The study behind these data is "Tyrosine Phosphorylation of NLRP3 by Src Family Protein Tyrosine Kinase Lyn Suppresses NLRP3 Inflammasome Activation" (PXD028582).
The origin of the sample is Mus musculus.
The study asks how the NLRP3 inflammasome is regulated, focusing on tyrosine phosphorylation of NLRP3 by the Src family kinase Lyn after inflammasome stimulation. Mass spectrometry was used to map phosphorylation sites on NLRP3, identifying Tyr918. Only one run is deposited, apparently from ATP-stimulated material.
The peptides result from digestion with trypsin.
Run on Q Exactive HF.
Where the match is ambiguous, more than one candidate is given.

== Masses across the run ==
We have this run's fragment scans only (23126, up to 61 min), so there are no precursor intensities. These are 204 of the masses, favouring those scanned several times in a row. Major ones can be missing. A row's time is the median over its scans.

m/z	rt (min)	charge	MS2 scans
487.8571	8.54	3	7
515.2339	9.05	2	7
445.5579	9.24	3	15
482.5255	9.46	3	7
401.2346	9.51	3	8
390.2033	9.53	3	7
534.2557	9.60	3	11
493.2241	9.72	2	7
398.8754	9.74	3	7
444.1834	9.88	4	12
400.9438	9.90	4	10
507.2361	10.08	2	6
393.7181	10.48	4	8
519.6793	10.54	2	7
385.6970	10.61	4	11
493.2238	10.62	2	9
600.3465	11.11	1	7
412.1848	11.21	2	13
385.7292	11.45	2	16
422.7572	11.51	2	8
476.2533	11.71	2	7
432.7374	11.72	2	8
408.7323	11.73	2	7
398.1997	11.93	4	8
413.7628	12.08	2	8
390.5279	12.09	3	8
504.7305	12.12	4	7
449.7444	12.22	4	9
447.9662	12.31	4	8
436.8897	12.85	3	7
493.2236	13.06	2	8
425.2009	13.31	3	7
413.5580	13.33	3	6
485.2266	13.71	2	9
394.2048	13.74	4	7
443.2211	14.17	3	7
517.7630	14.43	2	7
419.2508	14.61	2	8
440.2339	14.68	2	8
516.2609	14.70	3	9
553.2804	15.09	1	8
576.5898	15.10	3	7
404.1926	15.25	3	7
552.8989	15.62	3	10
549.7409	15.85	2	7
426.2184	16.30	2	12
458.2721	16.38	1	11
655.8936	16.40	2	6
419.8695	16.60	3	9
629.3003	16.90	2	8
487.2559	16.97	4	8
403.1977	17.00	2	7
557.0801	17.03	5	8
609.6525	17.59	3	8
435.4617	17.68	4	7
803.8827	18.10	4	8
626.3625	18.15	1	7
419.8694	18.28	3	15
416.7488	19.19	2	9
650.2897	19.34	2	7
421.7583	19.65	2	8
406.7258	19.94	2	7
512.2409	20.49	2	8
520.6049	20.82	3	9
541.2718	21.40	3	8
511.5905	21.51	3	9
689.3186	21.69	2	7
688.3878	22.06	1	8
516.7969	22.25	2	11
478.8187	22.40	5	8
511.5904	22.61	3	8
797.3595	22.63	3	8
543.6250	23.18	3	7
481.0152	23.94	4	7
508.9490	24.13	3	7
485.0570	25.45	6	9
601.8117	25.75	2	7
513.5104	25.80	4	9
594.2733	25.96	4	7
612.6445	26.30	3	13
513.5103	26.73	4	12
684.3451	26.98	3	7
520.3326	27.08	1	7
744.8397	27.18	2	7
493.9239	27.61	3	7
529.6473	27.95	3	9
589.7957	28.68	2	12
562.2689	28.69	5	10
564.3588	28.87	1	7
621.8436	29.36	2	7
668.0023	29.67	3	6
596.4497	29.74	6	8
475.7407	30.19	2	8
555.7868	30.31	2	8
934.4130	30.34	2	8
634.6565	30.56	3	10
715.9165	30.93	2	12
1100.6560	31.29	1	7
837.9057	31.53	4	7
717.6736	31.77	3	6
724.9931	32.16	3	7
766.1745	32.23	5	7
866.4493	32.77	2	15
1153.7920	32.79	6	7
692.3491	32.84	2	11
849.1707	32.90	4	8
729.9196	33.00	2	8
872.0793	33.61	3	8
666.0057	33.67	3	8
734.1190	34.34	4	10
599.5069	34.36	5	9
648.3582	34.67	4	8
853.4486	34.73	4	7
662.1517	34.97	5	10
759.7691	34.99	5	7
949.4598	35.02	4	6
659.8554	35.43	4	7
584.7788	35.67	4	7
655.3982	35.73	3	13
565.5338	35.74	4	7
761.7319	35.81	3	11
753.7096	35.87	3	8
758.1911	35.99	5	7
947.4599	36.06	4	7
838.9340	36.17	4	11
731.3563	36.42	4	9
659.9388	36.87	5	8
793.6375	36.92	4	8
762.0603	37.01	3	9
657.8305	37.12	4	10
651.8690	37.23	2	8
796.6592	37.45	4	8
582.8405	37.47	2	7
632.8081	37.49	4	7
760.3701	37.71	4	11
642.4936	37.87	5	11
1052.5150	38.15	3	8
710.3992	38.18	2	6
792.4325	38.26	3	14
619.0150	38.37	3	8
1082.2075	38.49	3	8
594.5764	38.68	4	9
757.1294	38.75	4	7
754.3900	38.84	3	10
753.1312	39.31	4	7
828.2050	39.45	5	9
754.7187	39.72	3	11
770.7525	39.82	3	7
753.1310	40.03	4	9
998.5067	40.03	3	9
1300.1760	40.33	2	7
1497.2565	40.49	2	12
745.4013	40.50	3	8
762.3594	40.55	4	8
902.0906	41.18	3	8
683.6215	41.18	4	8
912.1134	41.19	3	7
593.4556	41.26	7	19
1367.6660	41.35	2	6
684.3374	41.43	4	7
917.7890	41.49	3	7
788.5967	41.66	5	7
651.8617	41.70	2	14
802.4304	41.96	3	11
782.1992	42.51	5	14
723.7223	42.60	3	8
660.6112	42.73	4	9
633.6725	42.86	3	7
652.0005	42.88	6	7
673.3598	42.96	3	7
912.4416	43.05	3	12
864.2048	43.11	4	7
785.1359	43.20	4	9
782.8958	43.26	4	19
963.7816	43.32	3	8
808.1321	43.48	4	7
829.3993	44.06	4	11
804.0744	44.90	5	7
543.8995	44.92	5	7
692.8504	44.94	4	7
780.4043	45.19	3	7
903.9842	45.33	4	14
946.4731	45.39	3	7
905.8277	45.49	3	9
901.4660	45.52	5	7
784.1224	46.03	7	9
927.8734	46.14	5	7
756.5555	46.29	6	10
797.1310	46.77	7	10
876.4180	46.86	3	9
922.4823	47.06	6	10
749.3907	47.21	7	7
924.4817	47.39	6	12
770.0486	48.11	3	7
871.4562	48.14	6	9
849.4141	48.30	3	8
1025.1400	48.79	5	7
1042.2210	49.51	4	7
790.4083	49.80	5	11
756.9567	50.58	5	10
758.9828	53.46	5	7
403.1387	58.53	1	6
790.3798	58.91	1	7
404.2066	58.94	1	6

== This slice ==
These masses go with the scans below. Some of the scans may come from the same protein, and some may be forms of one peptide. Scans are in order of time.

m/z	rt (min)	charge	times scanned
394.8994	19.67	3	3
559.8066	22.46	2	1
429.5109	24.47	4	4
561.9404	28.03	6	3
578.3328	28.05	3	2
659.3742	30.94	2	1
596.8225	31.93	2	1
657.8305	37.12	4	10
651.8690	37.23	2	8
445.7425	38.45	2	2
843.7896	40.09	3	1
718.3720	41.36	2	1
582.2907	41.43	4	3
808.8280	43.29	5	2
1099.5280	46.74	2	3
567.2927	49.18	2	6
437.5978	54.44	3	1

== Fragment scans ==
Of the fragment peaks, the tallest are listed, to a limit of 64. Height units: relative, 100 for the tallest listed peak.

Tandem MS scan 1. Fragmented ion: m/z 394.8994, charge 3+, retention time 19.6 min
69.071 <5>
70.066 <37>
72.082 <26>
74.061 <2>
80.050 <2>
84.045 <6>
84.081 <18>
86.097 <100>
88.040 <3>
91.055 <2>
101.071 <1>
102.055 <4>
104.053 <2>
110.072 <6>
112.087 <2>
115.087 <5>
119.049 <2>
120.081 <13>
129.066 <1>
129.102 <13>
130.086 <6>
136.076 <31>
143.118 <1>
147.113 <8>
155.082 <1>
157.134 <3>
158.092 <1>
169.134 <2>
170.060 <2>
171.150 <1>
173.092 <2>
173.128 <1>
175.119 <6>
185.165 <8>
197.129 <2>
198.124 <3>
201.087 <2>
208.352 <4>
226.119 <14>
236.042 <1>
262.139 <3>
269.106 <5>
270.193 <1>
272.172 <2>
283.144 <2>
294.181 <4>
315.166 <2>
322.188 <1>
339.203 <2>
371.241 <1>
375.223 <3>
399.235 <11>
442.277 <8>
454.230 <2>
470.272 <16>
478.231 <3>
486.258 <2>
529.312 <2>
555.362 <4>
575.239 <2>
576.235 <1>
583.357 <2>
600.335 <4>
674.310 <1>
Peptide call: RIEAIPQIDK
Chance of being right: 0.99
Other possibilities: none found
Fragment ions: 86.10 -> imm L/I | 70.07 -> imm P | 84.08 -> imm K-NH3 | 470.27 -> b4 | 226.12 -> internal-PQ | 129.10 -> y1-H2O | 399.24 -> b3 | 147.11 -> y1 | 442.28 -> a4 | 84.05 -> imm E-H2O | 130.09 -> y1-NH3 | 600.34 -> y5 | 102.06 -> imm E | 555.36 -> a5 | 375.22 -> y3 | 198.12 -> internal-PQ-CO | 262.14 -> y2 | 88.04 -> imm D | 454.23 -> internal-PQID | 339.20 -> internal-IPQ | 583.36 -> b5 | 112.09 -> imm R-NH3 | 201.09 -> internal-EA | 486.26 -> y4-NH3 | 173.09 -> internal-EA-CO | 74.06 -> y1 2+ | 371.24 -> a3 | 101.07 -> imm Q | 270.19 -> b2

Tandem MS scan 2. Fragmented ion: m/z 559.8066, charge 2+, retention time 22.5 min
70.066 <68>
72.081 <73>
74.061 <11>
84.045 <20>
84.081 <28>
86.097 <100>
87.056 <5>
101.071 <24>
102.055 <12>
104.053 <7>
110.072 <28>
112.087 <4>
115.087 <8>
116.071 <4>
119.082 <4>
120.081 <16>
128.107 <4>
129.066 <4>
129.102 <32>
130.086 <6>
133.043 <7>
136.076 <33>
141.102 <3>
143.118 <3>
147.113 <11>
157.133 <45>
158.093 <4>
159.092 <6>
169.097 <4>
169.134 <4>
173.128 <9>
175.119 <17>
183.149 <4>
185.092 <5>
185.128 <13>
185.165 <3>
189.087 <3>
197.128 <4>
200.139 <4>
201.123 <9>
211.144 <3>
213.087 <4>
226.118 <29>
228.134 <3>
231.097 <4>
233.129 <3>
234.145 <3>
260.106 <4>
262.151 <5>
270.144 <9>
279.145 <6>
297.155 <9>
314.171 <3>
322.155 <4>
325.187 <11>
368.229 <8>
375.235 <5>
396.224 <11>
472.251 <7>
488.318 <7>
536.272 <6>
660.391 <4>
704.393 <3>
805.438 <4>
Peptide call: LAETTDK[GG]VK
Chance of being right: 0.70
Other possibilities: none found
Fragment ions: 86.10 -> imm L/I | 72.08 -> imm V | 157.13 -> a2 | 129.10 -> y1-H2O | 84.08 -> imm K-NH3 | 84.05 -> imm E-H2O | 185.13 -> b2 | 102.06 -> imm E | 74.06 -> imm T | 147.11 -> y1 | 488.32 -> y3 | 130.09 -> y1-NH3 | 805.44 -> y6 | 704.39 -> y5 | 314.17 -> b3

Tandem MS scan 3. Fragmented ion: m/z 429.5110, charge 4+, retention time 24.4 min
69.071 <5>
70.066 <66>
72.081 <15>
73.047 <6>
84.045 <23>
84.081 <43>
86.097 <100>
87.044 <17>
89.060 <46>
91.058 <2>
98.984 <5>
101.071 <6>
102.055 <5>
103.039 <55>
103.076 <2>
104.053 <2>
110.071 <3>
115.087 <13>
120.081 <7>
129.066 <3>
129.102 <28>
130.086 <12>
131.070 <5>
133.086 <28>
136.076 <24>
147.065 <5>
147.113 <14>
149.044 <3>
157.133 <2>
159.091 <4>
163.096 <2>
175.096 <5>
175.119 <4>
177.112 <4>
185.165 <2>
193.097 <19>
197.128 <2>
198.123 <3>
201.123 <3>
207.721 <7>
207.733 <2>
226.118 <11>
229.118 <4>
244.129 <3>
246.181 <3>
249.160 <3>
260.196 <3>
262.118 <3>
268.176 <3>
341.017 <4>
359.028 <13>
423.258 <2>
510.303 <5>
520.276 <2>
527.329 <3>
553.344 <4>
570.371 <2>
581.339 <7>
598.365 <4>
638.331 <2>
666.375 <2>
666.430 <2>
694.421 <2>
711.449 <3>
Peptide call: KRIEAIPQIDKYLK
Chance of being right: 0.99
Other possibilities: none found
Fragment ions: 86.10 -> imm L/I | 70.07 -> imm P | 84.08 -> imm K-NH3 | 129.10 -> y1-H2O | 136.08 -> imm Y | 84.05 -> imm E-H2O | 147.11 -> y1 | 130.09 -> y1-NH3 | 581.34 -> b5-NH3 | 101.07 -> imm Q | 510.30 -> b4-NH3 | 102.06 -> imm E | 598.37 -> b5 | 268.18 -> b2-NH3 | 527.33 -> b4 | 260.20 -> y2 | 711.45 -> b6 | 570.37 -> a5 | 694.42 -> b6-NH3 | 520.28 -> internal-IDKY | 423.26 -> y3 | 666.38 -> y5

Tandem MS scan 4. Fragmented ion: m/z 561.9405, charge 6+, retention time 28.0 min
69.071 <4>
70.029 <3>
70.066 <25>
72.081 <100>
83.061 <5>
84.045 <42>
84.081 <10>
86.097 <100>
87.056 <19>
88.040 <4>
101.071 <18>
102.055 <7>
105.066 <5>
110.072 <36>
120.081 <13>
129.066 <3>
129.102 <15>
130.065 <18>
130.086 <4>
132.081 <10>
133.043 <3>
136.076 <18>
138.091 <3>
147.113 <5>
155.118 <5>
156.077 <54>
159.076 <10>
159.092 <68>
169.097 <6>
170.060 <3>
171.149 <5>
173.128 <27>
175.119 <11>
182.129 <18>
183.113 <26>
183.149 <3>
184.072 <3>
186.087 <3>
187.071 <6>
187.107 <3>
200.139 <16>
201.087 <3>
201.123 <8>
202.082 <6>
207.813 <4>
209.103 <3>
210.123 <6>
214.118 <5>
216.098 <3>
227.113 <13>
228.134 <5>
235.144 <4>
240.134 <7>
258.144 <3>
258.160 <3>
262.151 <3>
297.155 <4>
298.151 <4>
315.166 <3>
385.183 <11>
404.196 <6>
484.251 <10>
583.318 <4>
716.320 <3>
Peptide call: unknown

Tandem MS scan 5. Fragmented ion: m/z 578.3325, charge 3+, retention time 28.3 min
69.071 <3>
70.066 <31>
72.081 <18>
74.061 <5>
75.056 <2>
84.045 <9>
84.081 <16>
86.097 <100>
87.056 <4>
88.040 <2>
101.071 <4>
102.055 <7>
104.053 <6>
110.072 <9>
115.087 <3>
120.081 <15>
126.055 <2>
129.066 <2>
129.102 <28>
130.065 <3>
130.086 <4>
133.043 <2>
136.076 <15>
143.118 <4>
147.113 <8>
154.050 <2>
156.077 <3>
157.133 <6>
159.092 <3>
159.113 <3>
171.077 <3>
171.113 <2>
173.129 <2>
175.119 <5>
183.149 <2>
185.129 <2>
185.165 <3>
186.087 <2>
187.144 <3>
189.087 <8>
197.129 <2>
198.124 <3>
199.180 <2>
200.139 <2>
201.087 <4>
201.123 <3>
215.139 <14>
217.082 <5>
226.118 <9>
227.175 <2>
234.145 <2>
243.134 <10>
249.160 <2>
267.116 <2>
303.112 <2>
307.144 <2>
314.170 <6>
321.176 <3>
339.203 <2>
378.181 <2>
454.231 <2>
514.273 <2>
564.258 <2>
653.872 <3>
Peptide call: IEAIPQIDKYLKSSK
Chance of being right: 0.90
Other possibilities: none found
Fragment ions: 86.10 -> imm L/I | 70.07 -> imm P | 129.10 -> y1-H2O | 84.08 -> imm K-NH3 | 136.08 -> imm Y | 215.14 -> a2 | 243.13 -> b2 | 226.12 -> internal-PQ | 84.05 -> imm E-H2O | 147.11 -> y1 | 102.06 -> imm E | 314.17 -> b3 | 157.13 -> internal-AI-CO | 74.06 -> y1 2+ | 201.09 -> internal-EA | 130.09 -> y1-NH3 | 101.07 -> imm Q | 653.87 -> y11 2+ | 321.18 -> y3 | 198.12 -> internal-PQ-CO | 185.13 -> internal-AI | 88.04 -> imm D | 454.23 -> internal-PQID | 339.20 -> internal-IPQ | 234.15 -> y2

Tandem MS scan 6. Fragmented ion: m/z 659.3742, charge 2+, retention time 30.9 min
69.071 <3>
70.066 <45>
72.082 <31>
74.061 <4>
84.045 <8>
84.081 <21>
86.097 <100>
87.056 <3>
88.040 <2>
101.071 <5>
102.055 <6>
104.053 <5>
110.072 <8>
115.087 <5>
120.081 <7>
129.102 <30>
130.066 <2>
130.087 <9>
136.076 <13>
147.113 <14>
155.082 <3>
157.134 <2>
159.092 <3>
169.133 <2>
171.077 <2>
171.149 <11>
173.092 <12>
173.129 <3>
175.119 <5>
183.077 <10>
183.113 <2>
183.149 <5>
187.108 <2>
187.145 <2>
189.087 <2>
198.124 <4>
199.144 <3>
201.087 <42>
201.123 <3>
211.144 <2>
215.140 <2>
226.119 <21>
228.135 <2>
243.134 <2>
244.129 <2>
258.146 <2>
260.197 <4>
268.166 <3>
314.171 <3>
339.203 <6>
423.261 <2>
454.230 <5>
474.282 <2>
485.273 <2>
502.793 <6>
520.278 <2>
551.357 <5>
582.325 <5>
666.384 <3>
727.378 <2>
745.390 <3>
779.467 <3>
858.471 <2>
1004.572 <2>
Relative to scan 3, this peptide measures about 397.28 Da lighter. Recurring here: scan 3's y1, y2, y3 and y5. Shifted by that mass: that scan's b5 to 201.09 (b2 here), b6 to 314.17 (b3 here).
Peptide call: EAIPQIDKYLK
Chance of being right: 0.99
Other possibilities: none found
Fragment ions: 86.10 -> imm L/I | 70.07 -> imm P | 201.09 -> b2 | 129.10 -> y1-H2O | 84.08 -> imm K-NH3 | 226.12 -> internal-PQ | 147.11 -> y1 | 136.08 -> imm Y | 173.09 -> a2 | 183.08 -> b2-H2O | 130.09 -> y1-NH3 | 84.05 -> imm E-H2O | 502.79 -> y8 2+ | 339.20 -> internal-IPQ | 102.06 -> a1 | 101.07 -> imm Q | 454.23 -> internal-PQID | 582.33 -> internal-PQIDK | 551.36 -> y4 | 183.15 -> internal-IP-CO | 260.20 -> y2 | 198.12 -> internal-PQ-CO | 745.39 -> internal-PQIDKY | 666.38 -> y5 | 779.47 -> y6 | 314.17 -> b3 | 423.26 -> y3 | 520.28 -> internal-IDKY | 211.14 -> internal-IP | 244.13 -> internal-DK | 1004.57 -> y8 | 88.04 -> imm D | 485.27 -> internal-QIDK

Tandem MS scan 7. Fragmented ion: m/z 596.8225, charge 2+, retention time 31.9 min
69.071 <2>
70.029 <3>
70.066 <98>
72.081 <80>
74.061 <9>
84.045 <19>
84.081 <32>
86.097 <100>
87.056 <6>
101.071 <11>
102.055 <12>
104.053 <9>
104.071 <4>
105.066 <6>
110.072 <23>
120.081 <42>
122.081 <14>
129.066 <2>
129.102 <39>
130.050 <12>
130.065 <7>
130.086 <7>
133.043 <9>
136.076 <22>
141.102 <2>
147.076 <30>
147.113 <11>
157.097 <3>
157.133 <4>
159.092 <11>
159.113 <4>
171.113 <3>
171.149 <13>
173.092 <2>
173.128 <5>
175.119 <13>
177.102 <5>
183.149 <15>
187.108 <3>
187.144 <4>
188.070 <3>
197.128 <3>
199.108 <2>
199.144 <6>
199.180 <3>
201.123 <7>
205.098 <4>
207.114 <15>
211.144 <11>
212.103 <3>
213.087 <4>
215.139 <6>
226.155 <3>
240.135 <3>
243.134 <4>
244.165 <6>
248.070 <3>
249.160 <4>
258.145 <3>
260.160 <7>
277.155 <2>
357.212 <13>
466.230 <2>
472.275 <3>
Peptide call: no reliable match

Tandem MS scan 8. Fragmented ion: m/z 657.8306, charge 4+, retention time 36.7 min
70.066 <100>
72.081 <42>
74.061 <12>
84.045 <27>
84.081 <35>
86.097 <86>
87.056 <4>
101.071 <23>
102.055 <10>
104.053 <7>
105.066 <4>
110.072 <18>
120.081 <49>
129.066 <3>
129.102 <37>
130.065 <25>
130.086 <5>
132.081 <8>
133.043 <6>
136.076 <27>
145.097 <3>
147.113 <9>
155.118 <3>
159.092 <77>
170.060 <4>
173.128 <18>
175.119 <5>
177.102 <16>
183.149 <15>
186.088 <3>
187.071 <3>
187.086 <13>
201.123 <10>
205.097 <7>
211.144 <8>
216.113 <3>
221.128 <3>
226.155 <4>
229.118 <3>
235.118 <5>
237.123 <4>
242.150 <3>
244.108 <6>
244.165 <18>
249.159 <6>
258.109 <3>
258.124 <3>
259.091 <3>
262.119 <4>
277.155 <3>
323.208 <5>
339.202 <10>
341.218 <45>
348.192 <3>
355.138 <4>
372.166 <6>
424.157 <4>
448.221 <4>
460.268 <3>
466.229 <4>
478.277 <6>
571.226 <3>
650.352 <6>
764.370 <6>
Peptide call: SSKYIAWPLQGWQATFGGGDHPPK
Chance of being right: 0.90
Other possibilities: none found
Fragment ions: 70.07 -> imm P | 86.10 -> imm L/I | 159.09 -> imm W | 120.08 -> imm F | 341.22 -> y3 | 129.10 -> y1-H2O | 84.08 -> imm K-NH3 | 136.08 -> imm Y | 84.05 -> imm Q-NH3 | 101.07 -> imm Q | 110.07 -> imm H | 244.17 -> y2 | 177.10 -> internal-FG-CO | 183.15 -> internal-PL-CO | 74.06 -> y1 2+ | 339.20 -> internal-PLQ | 147.11 -> y1 | 211.14 -> internal-PL | 205.10 -> internal-FG | 764.37 -> y8 | 244.11 -> internal-GW | 650.35 -> b6 | 478.28 -> y4 | 249.16 -> internal-YI-CO | 372.17 -> internal-QGW | 235.12 -> internal-HP | 130.09 -> y1-NH3 | 323.21 -> y3-H2O | 226.16 -> y2-H2O | 466.23 -> b4 | 262.12 -> internal-FGG | 448.22 -> b4-H2O | 258.12 -> internal-AW | 242.15 -> internal-LQ | 186.09 -> internal-QG | 348.19 -> internal-YIA | 277.16 -> internal-YI | 216.11 -> internal-GW-CO | 460.27 -> y4-H2O

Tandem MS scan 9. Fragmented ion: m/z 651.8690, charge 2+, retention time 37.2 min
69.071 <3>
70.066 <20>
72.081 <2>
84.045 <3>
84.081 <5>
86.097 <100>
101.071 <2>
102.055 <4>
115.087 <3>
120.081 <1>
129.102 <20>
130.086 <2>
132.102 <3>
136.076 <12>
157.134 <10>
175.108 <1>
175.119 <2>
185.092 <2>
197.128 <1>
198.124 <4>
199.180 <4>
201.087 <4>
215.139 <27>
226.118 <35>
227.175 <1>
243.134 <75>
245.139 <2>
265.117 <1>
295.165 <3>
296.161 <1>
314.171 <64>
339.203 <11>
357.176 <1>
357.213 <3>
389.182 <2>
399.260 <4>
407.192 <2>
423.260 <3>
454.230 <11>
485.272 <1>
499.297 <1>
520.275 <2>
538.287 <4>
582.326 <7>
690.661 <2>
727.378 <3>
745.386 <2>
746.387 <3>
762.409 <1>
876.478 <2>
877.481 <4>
Peptide call: IEAIPQIDKYL
Chance of being right: 0.99
Other possibilities: none found
Fragment ions: 86.10 -> imm L/I | 243.13 -> b2 | 314.17 -> b3 | 226.12 -> internal-PQ | 215.14 -> a2 | 70.07 -> imm P | 136.08 -> imm Y | 454.23 -> internal-PQID | 339.20 -> internal-IPQ | 582.33 -> internal-PQIDK | 84.08 -> imm K-NH3 | 201.09 -> internal-EA | 102.06 -> imm E | 198.12 -> internal-PQ-CO | 538.29 -> y4 | 423.26 -> y3 | 357.21 -> internal-IDK | 132.10 -> y1 | 295.17 -> y2 | 84.05 -> imm E-H2O | 520.28 -> y4-H2O | 101.07 -> imm Q | 745.39 -> internal-PQIDKY | 876.48 -> y7 | 407.19 -> internal-DKY | 296.16 -> b3-H2O | 357.18 -> internal-QID | 485.27 -> internal-QIDK | 762.41 -> y6-NH3

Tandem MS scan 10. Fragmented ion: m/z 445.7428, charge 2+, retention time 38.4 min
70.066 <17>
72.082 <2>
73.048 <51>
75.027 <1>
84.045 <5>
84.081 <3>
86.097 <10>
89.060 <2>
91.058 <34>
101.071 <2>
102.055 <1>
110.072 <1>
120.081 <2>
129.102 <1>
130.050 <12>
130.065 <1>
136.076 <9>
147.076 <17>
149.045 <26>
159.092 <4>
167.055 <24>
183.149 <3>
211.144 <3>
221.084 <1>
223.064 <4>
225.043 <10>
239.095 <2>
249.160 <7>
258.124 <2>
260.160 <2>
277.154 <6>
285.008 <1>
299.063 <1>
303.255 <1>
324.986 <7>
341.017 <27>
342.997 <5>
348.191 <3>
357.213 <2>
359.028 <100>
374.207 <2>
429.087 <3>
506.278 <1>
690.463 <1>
Peptide call: YIAWPLQ
Chance of being right: 0.70
Other possibilities: none found
Fragment ions: 70.07 -> imm P | 147.08 -> y1 | 130.05 -> y1-NH3 | 86.10 -> imm L/I | 136.08 -> imm Y | 249.16 -> a2 | 277.15 -> b2 | 84.05 -> imm Q-NH3 | 159.09 -> imm W | 348.19 -> b3 | 357.21 -> y3 | 101.07 -> imm Q | 260.16 -> y2

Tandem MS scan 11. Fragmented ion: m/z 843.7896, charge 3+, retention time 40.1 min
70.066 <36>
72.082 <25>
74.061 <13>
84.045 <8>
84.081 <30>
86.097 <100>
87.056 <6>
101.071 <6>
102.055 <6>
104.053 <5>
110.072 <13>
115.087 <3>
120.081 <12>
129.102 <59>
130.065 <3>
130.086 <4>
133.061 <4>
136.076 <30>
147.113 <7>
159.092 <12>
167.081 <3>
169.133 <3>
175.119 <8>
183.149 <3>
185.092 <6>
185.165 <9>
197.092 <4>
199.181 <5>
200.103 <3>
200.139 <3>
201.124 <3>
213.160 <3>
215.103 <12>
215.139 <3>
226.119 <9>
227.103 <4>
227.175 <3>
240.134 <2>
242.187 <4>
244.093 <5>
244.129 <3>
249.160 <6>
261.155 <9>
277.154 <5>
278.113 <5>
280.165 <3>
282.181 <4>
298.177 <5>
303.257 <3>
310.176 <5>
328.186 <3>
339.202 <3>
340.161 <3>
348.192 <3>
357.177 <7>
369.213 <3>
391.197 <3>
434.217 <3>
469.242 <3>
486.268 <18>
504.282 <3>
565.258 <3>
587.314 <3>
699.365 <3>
Peptide call: unidentified

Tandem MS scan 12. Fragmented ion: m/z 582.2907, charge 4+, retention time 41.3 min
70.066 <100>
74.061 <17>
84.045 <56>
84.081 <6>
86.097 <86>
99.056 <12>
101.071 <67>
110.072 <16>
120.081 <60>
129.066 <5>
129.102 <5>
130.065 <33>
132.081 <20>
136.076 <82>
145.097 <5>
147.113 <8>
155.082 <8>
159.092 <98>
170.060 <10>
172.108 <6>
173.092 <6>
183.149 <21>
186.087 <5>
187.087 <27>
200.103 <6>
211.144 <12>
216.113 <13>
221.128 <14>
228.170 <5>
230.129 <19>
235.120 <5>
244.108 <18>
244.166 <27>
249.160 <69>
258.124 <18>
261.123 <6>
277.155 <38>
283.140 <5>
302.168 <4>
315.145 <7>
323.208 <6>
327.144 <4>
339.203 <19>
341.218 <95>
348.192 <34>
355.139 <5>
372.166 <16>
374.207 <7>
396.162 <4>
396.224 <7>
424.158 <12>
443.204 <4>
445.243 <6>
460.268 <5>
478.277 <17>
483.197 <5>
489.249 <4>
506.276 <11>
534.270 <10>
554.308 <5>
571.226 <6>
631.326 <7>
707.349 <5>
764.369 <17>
Relative to scan 8, the neutral mass is about 302.16 Da lighter. Recurring here: that scan's y1, y1 2+, y2, y3, y4 and y8. Shifted by that mass: that scan's b6 to 348.19 (b3 here).
Peptide call: YIAWPLQGWQATFGGGDHPPK
Chance of being right: 0.99
Other possibilities: none found
Fragment ions: 70.07 -> imm P | 159.09 -> imm W | 341.22 -> y3 | 86.10 -> imm L/I | 136.08 -> imm Y | 249.16 -> a2 | 101.07 -> imm Q | 120.08 -> imm F | 84.05 -> imm Q-NH3 | 277.16 -> b2 | 348.19 -> b3 | 244.17 -> y2 | 183.15 -> internal-PL-CO | 339.20 -> internal-PLQ | 230.13 -> internal-AW-CO | 244.11 -> internal-GW | 258.12 -> internal-AW | 74.06 -> y1 2+ | 764.37 -> y8 | 478.28 -> y4 | 110.07 -> imm H | 372.17 -> internal-QGW | 216.11 -> internal-GW-CO | 211.14 -> internal-PL | 506.28 -> a4 | 534.27 -> b4 | 147.11 -> y1 | 155.08 -> internal-AT-H2O | 631.33 -> b5 | 315.15 -> internal-WQ | 396.22 -> internal-PLQG | 200.10 -> internal-QA | 172.11 -> internal-QA-CO | 173.09 -> internal-AT | 323.21 -> y3-H2O | 84.08 -> imm K-NH3 | 129.10 -> y1-H2O | 186.09 -> internal-QG | 145.10 -> internal-AT-CO | 460.27 -> y4-H2O | 235.12 -> internal-HP | 707.35 -> y7 | 443.20 -> internal-GWQA

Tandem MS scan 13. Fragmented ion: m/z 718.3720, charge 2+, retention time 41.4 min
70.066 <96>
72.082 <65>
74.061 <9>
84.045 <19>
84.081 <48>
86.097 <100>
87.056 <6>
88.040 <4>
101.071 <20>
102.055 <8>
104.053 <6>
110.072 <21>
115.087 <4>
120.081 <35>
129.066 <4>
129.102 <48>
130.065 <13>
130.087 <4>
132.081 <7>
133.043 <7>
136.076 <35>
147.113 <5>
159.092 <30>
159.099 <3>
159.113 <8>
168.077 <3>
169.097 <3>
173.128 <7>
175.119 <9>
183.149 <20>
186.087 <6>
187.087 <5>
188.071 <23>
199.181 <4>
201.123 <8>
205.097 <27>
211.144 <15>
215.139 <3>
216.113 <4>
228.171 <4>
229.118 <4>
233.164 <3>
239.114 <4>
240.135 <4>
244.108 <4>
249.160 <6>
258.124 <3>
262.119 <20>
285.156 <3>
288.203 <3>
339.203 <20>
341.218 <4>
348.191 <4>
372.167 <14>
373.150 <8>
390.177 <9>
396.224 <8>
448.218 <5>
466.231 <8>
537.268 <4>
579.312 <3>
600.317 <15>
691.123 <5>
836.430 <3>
Peptide call: SSKYIAWPLQGW
Chance of being right: 0.90
Other possibilities: none found
Fragment ions: 86.10 -> imm L/I | 70.07 -> imm P | 84.08 -> imm K-NH3 | 136.08 -> imm Y | 159.09 -> imm W | 205.10 -> y1 | 101.07 -> imm Q | 339.20 -> internal-PLQ | 262.12 -> y2 | 84.05 -> imm Q-NH3 | 600.32 -> y5 | 372.17 -> y3-H2O | 390.18 -> y3 | 396.22 -> internal-PLQG | 373.15 -> y3-NH3 | 466.23 -> b4 | 187.09 -> y1-H2O | 448.22 -> b4-H2O | 244.11 -> y2-H2O | 348.19 -> internal-YIA | 579.31 -> b5 | 836.43 -> b7 | 285.16 -> b3-H2O

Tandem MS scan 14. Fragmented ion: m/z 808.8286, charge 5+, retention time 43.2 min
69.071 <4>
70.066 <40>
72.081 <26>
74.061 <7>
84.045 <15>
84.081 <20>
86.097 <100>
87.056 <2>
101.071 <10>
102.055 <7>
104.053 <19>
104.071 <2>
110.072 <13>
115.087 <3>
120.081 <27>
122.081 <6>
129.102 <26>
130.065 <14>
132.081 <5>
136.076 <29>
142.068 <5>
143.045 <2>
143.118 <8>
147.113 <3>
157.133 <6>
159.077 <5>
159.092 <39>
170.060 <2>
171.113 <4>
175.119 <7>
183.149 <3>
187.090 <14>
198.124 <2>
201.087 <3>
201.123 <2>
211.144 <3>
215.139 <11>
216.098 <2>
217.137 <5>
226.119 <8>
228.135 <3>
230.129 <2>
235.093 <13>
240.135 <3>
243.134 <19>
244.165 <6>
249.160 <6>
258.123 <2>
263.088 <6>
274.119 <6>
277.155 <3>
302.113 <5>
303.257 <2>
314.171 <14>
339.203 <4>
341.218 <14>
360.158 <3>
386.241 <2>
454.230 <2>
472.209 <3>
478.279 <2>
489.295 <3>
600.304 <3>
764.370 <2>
Relative to scan 8, the neutral mass is about 1411.81 Da heavier. The peaks in common include scan 8's y1, y1 2+, y2, y3, y4 and y8.
Peptide call: IEAIPQIDKYLKSSKYIAWPLQGWQATFGGGDHPPK
Chance of being right: 0.60
Other possibilities: none found
Fragment ions: 86.10 -> imm L/I | 70.07 -> imm P | 159.09 -> imm W | 136.08 -> imm Y | 120.08 -> imm F | 129.10 -> y1-H2O | 84.08 -> imm K-NH3 | 243.13 -> b2 | 84.05 -> imm E-H2O | 314.17 -> b3 | 341.22 -> y3 | 110.07 -> imm H | 215.14 -> a2 | 101.07 -> imm Q | 226.12 -> internal-PQ | 102.06 -> imm E | 74.06 -> y1 2+ | 244.17 -> y2 | 249.16 -> internal-YL-CO | 339.20 -> internal-IPQ | 171.11 -> y3 2+ | 183.15 -> internal-IP-CO | 201.09 -> internal-EA | 211.14 -> internal-IP | 147.11 -> y1 | 277.16 -> internal-YL | 230.13 -> internal-AW-CO | 764.37 -> y8 | 478.28 -> y4 | 454.23 -> internal-PQID | 198.12 -> internal-PQ-CO | 258.12 -> internal-AW

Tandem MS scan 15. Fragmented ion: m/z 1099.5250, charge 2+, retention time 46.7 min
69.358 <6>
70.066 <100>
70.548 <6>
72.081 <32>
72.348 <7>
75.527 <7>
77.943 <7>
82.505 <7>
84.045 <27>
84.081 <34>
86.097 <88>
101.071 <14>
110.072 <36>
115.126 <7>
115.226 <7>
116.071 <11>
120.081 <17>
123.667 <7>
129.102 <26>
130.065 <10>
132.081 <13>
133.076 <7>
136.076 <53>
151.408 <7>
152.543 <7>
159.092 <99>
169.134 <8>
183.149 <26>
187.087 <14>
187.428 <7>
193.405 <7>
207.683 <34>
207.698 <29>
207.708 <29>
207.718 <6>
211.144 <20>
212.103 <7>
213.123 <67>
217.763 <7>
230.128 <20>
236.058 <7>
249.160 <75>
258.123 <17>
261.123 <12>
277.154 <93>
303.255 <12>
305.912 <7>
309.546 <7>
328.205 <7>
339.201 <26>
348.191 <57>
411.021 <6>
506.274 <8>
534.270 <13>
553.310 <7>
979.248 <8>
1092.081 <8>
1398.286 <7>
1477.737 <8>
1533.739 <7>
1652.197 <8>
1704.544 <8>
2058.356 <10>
Relative to scan 12, this peptide measures about 128.10 Da lighter. The peaks in common include scan 12's b2, b3 and b4. Moved by the same mass: scan 12's y2 to 116.07 (y1 here), y3 to 213.12 (y2 here).
Peptide call: YIAWPLQGWQATFGGGDHPP
Chance of being right: 0.55
Other possibilities: none found
Fragment ions: 70.07 -> imm P | 159.09 -> imm W | 277.15 -> b2 | 86.10 -> imm L/I | 249.16 -> a2 | 213.12 -> y2 | 348.19 -> b3 | 136.08 -> imm Y | 110.07 -> imm H | 84.05 -> imm Q-NH3 | 183.15 -> internal-PL-CO | 339.20 -> internal-PLQ | 230.13 -> internal-AW-CO | 211.14 -> internal-PL | 258.12 -> internal-AW | 120.08 -> imm F | 101.07 -> imm Q | 534.27 -> b4 | 116.07 -> y1 | 506.27 -> a4

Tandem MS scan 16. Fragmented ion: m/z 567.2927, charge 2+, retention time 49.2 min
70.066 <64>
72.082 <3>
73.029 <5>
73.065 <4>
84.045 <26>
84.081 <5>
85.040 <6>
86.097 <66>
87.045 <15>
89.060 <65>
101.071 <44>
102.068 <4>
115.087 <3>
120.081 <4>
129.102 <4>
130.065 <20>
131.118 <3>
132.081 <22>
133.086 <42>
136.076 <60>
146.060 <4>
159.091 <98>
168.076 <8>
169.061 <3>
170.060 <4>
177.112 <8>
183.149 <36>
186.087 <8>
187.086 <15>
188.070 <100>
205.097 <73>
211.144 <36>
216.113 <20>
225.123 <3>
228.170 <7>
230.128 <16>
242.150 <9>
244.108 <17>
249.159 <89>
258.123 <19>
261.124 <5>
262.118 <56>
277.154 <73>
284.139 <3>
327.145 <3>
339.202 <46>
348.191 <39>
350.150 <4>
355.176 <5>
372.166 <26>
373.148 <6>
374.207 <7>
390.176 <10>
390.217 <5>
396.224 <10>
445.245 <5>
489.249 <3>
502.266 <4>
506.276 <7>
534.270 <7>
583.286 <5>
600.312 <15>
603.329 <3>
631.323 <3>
Compared with scan 13, the neutral mass is about 302.16 Da lighter. Recurring here: scan 13's y1, y2, y3 and y5. Shifted by that mass: that scan's b5 to 277.15 (b2 here), b7 to 534.27 (b4 here).
Peptide call: YIAWPLQGW
Chance of being right: 0.99
Other possibilities: none found
Fragment ions: 159.09 -> imm W | 249.16 -> a2 | 277.15 -> b2 | 205.10 -> y1 | 86.10 -> imm L/I | 70.07 -> imm P | 136.08 -> imm Y | 262.12 -> y2 | 339.20 -> internal-PLQ | 101.07 -> imm Q | 348.19 -> b3 | 211.14 -> internal-PL | 183.15 -> internal-PL-CO | 84.05 -> imm Q-NH3 | 372.17 -> y3-H2O | 258.12 -> internal-AW | 244.11 -> y2-H2O | 230.13 -> internal-AW-CO | 187.09 -> y1-H2O | 600.31 -> y5 | 396.22 -> internal-PLQG | 390.18 -> y3 | 242.15 -> internal-LQ | 186.09 -> internal-QG | 534.27 -> b4 | 506.28 -> a4 | 373.15 -> y3-NH3 | 583.29 -> y5-NH3 | 355.18 -> internal-AWP | 631.32 -> b5 | 603.33 -> a5 | 284.14 -> internal-WP

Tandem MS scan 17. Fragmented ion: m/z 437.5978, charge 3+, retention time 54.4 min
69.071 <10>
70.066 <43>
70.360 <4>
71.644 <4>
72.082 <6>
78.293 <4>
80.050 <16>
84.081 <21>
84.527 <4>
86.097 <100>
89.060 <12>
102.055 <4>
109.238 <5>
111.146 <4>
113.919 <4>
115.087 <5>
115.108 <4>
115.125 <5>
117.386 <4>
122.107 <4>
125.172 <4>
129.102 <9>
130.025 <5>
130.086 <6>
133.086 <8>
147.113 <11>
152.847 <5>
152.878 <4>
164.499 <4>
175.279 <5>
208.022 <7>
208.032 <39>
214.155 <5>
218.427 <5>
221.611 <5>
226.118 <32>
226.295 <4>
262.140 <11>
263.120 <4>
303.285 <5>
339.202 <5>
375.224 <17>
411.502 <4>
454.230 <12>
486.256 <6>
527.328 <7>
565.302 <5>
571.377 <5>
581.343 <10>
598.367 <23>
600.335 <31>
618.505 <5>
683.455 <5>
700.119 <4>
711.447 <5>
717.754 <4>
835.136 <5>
Against scan 1, this peptide measures about 128.10 Da heavier. Shared peaks include that scan's y1, y2, y3 and y5. Shifted by that mass: that scan's b3 to 527.33 (b4 here), b4 to 598.37 (b5 here), b5 to 711.45 (b6 here).
Peptide call: KRIEAIPQIDK
Chance of being right: 0.99
Other possibilities: none found
Fragment ions: 86.10 -> imm L/I | 70.07 -> imm P | 226.12 -> internal-PQ | 600.34 -> y5 | 598.37 -> b5 | 84.08 -> imm K-NH3 | 375.22 -> y3 | 454.23 -> internal-PQID | 262.14 -> y2 | 147.11 -> y1 | 581.34 -> b5-NH3 | 129.10 -> y1-H2O | 527.33 -> b4 | 486.26 -> y4-NH3 | 130.09 -> y1-NH3 | 339.20 -> internal-IPQ | 683.46 -> a6 | 711.45 -> b6 | 102.06 -> imm E

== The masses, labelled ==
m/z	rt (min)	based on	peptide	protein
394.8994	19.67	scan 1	RIEAIPQIDK	Glutathione S-transferase class-mu 26 kDa isozyme (P08515)
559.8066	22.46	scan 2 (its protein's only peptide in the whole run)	LAETTDK[GG]VK (uncertain)	Ptpn11, if the peptide is right (rests on one peptide)
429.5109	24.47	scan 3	KRIEAIPQIDKYLK	Glutathione S-transferase class-mu 26 kDa isozyme (P08515)
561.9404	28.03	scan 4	unknown	-
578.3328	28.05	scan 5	IEAIPQIDKYLKSSK	Glutathione S-transferase class-mu 26 kDa isozyme (P08515)
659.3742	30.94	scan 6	EAIPQIDKYLK	Glutathione S-transferase class-mu 26 kDa isozyme (P08515)
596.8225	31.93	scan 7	unknown	-
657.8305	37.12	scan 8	SSKYIAWPLQGWQATFGGGDHPPK	Glutathione S-transferase class-mu 26 kDa isozyme (P08515)
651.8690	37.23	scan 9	IEAIPQIDKYL	Glutathione S-transferase class-mu 26 kDa isozyme (P08515)
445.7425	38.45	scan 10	YIAWPLQ (uncertain)	Glutathione S-transferase class-mu 26 kDa isozyme (P08515), if the peptide is right
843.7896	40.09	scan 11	unknown	-
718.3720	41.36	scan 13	SSKYIAWPLQGW	Glutathione S-transferase class-mu 26 kDa isozyme (P08515)
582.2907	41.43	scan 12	YIAWPLQGWQATFGGGDHPPK	Glutathione S-transferase class-mu 26 kDa isozyme (P08515)
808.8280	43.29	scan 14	IEAIPQIDKYLKSSKYIAWPLQGWQATFGGGDHPPK (uncertain)	Glutathione S-transferase class-mu 26 kDa isozyme (P08515), if the peptide is right
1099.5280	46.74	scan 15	YIAWPLQGWQATFGGGDHPP (uncertain)	Glutathione S-transferase class-mu 26 kDa isozyme (P08515), if the peptide is right
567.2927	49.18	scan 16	YIAWPLQGW	Glutathione S-transferase class-mu 26 kDa isozyme (P08515)
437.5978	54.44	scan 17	KRIEAIPQIDK	Glutathione S-transferase class-mu 26 kDa isozyme (P08515)

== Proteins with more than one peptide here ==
- Scans 1, 3, 5, 6, 8, 9, 12, 13, 16 and 17: 10 peptides of Glutathione S-transferase class-mu 26 kDa isozyme (P08515, Schistosoma japonicum). These scans cover residues 181-218 of its 218 residues. Scans 10, 14 and 15 may belong here too.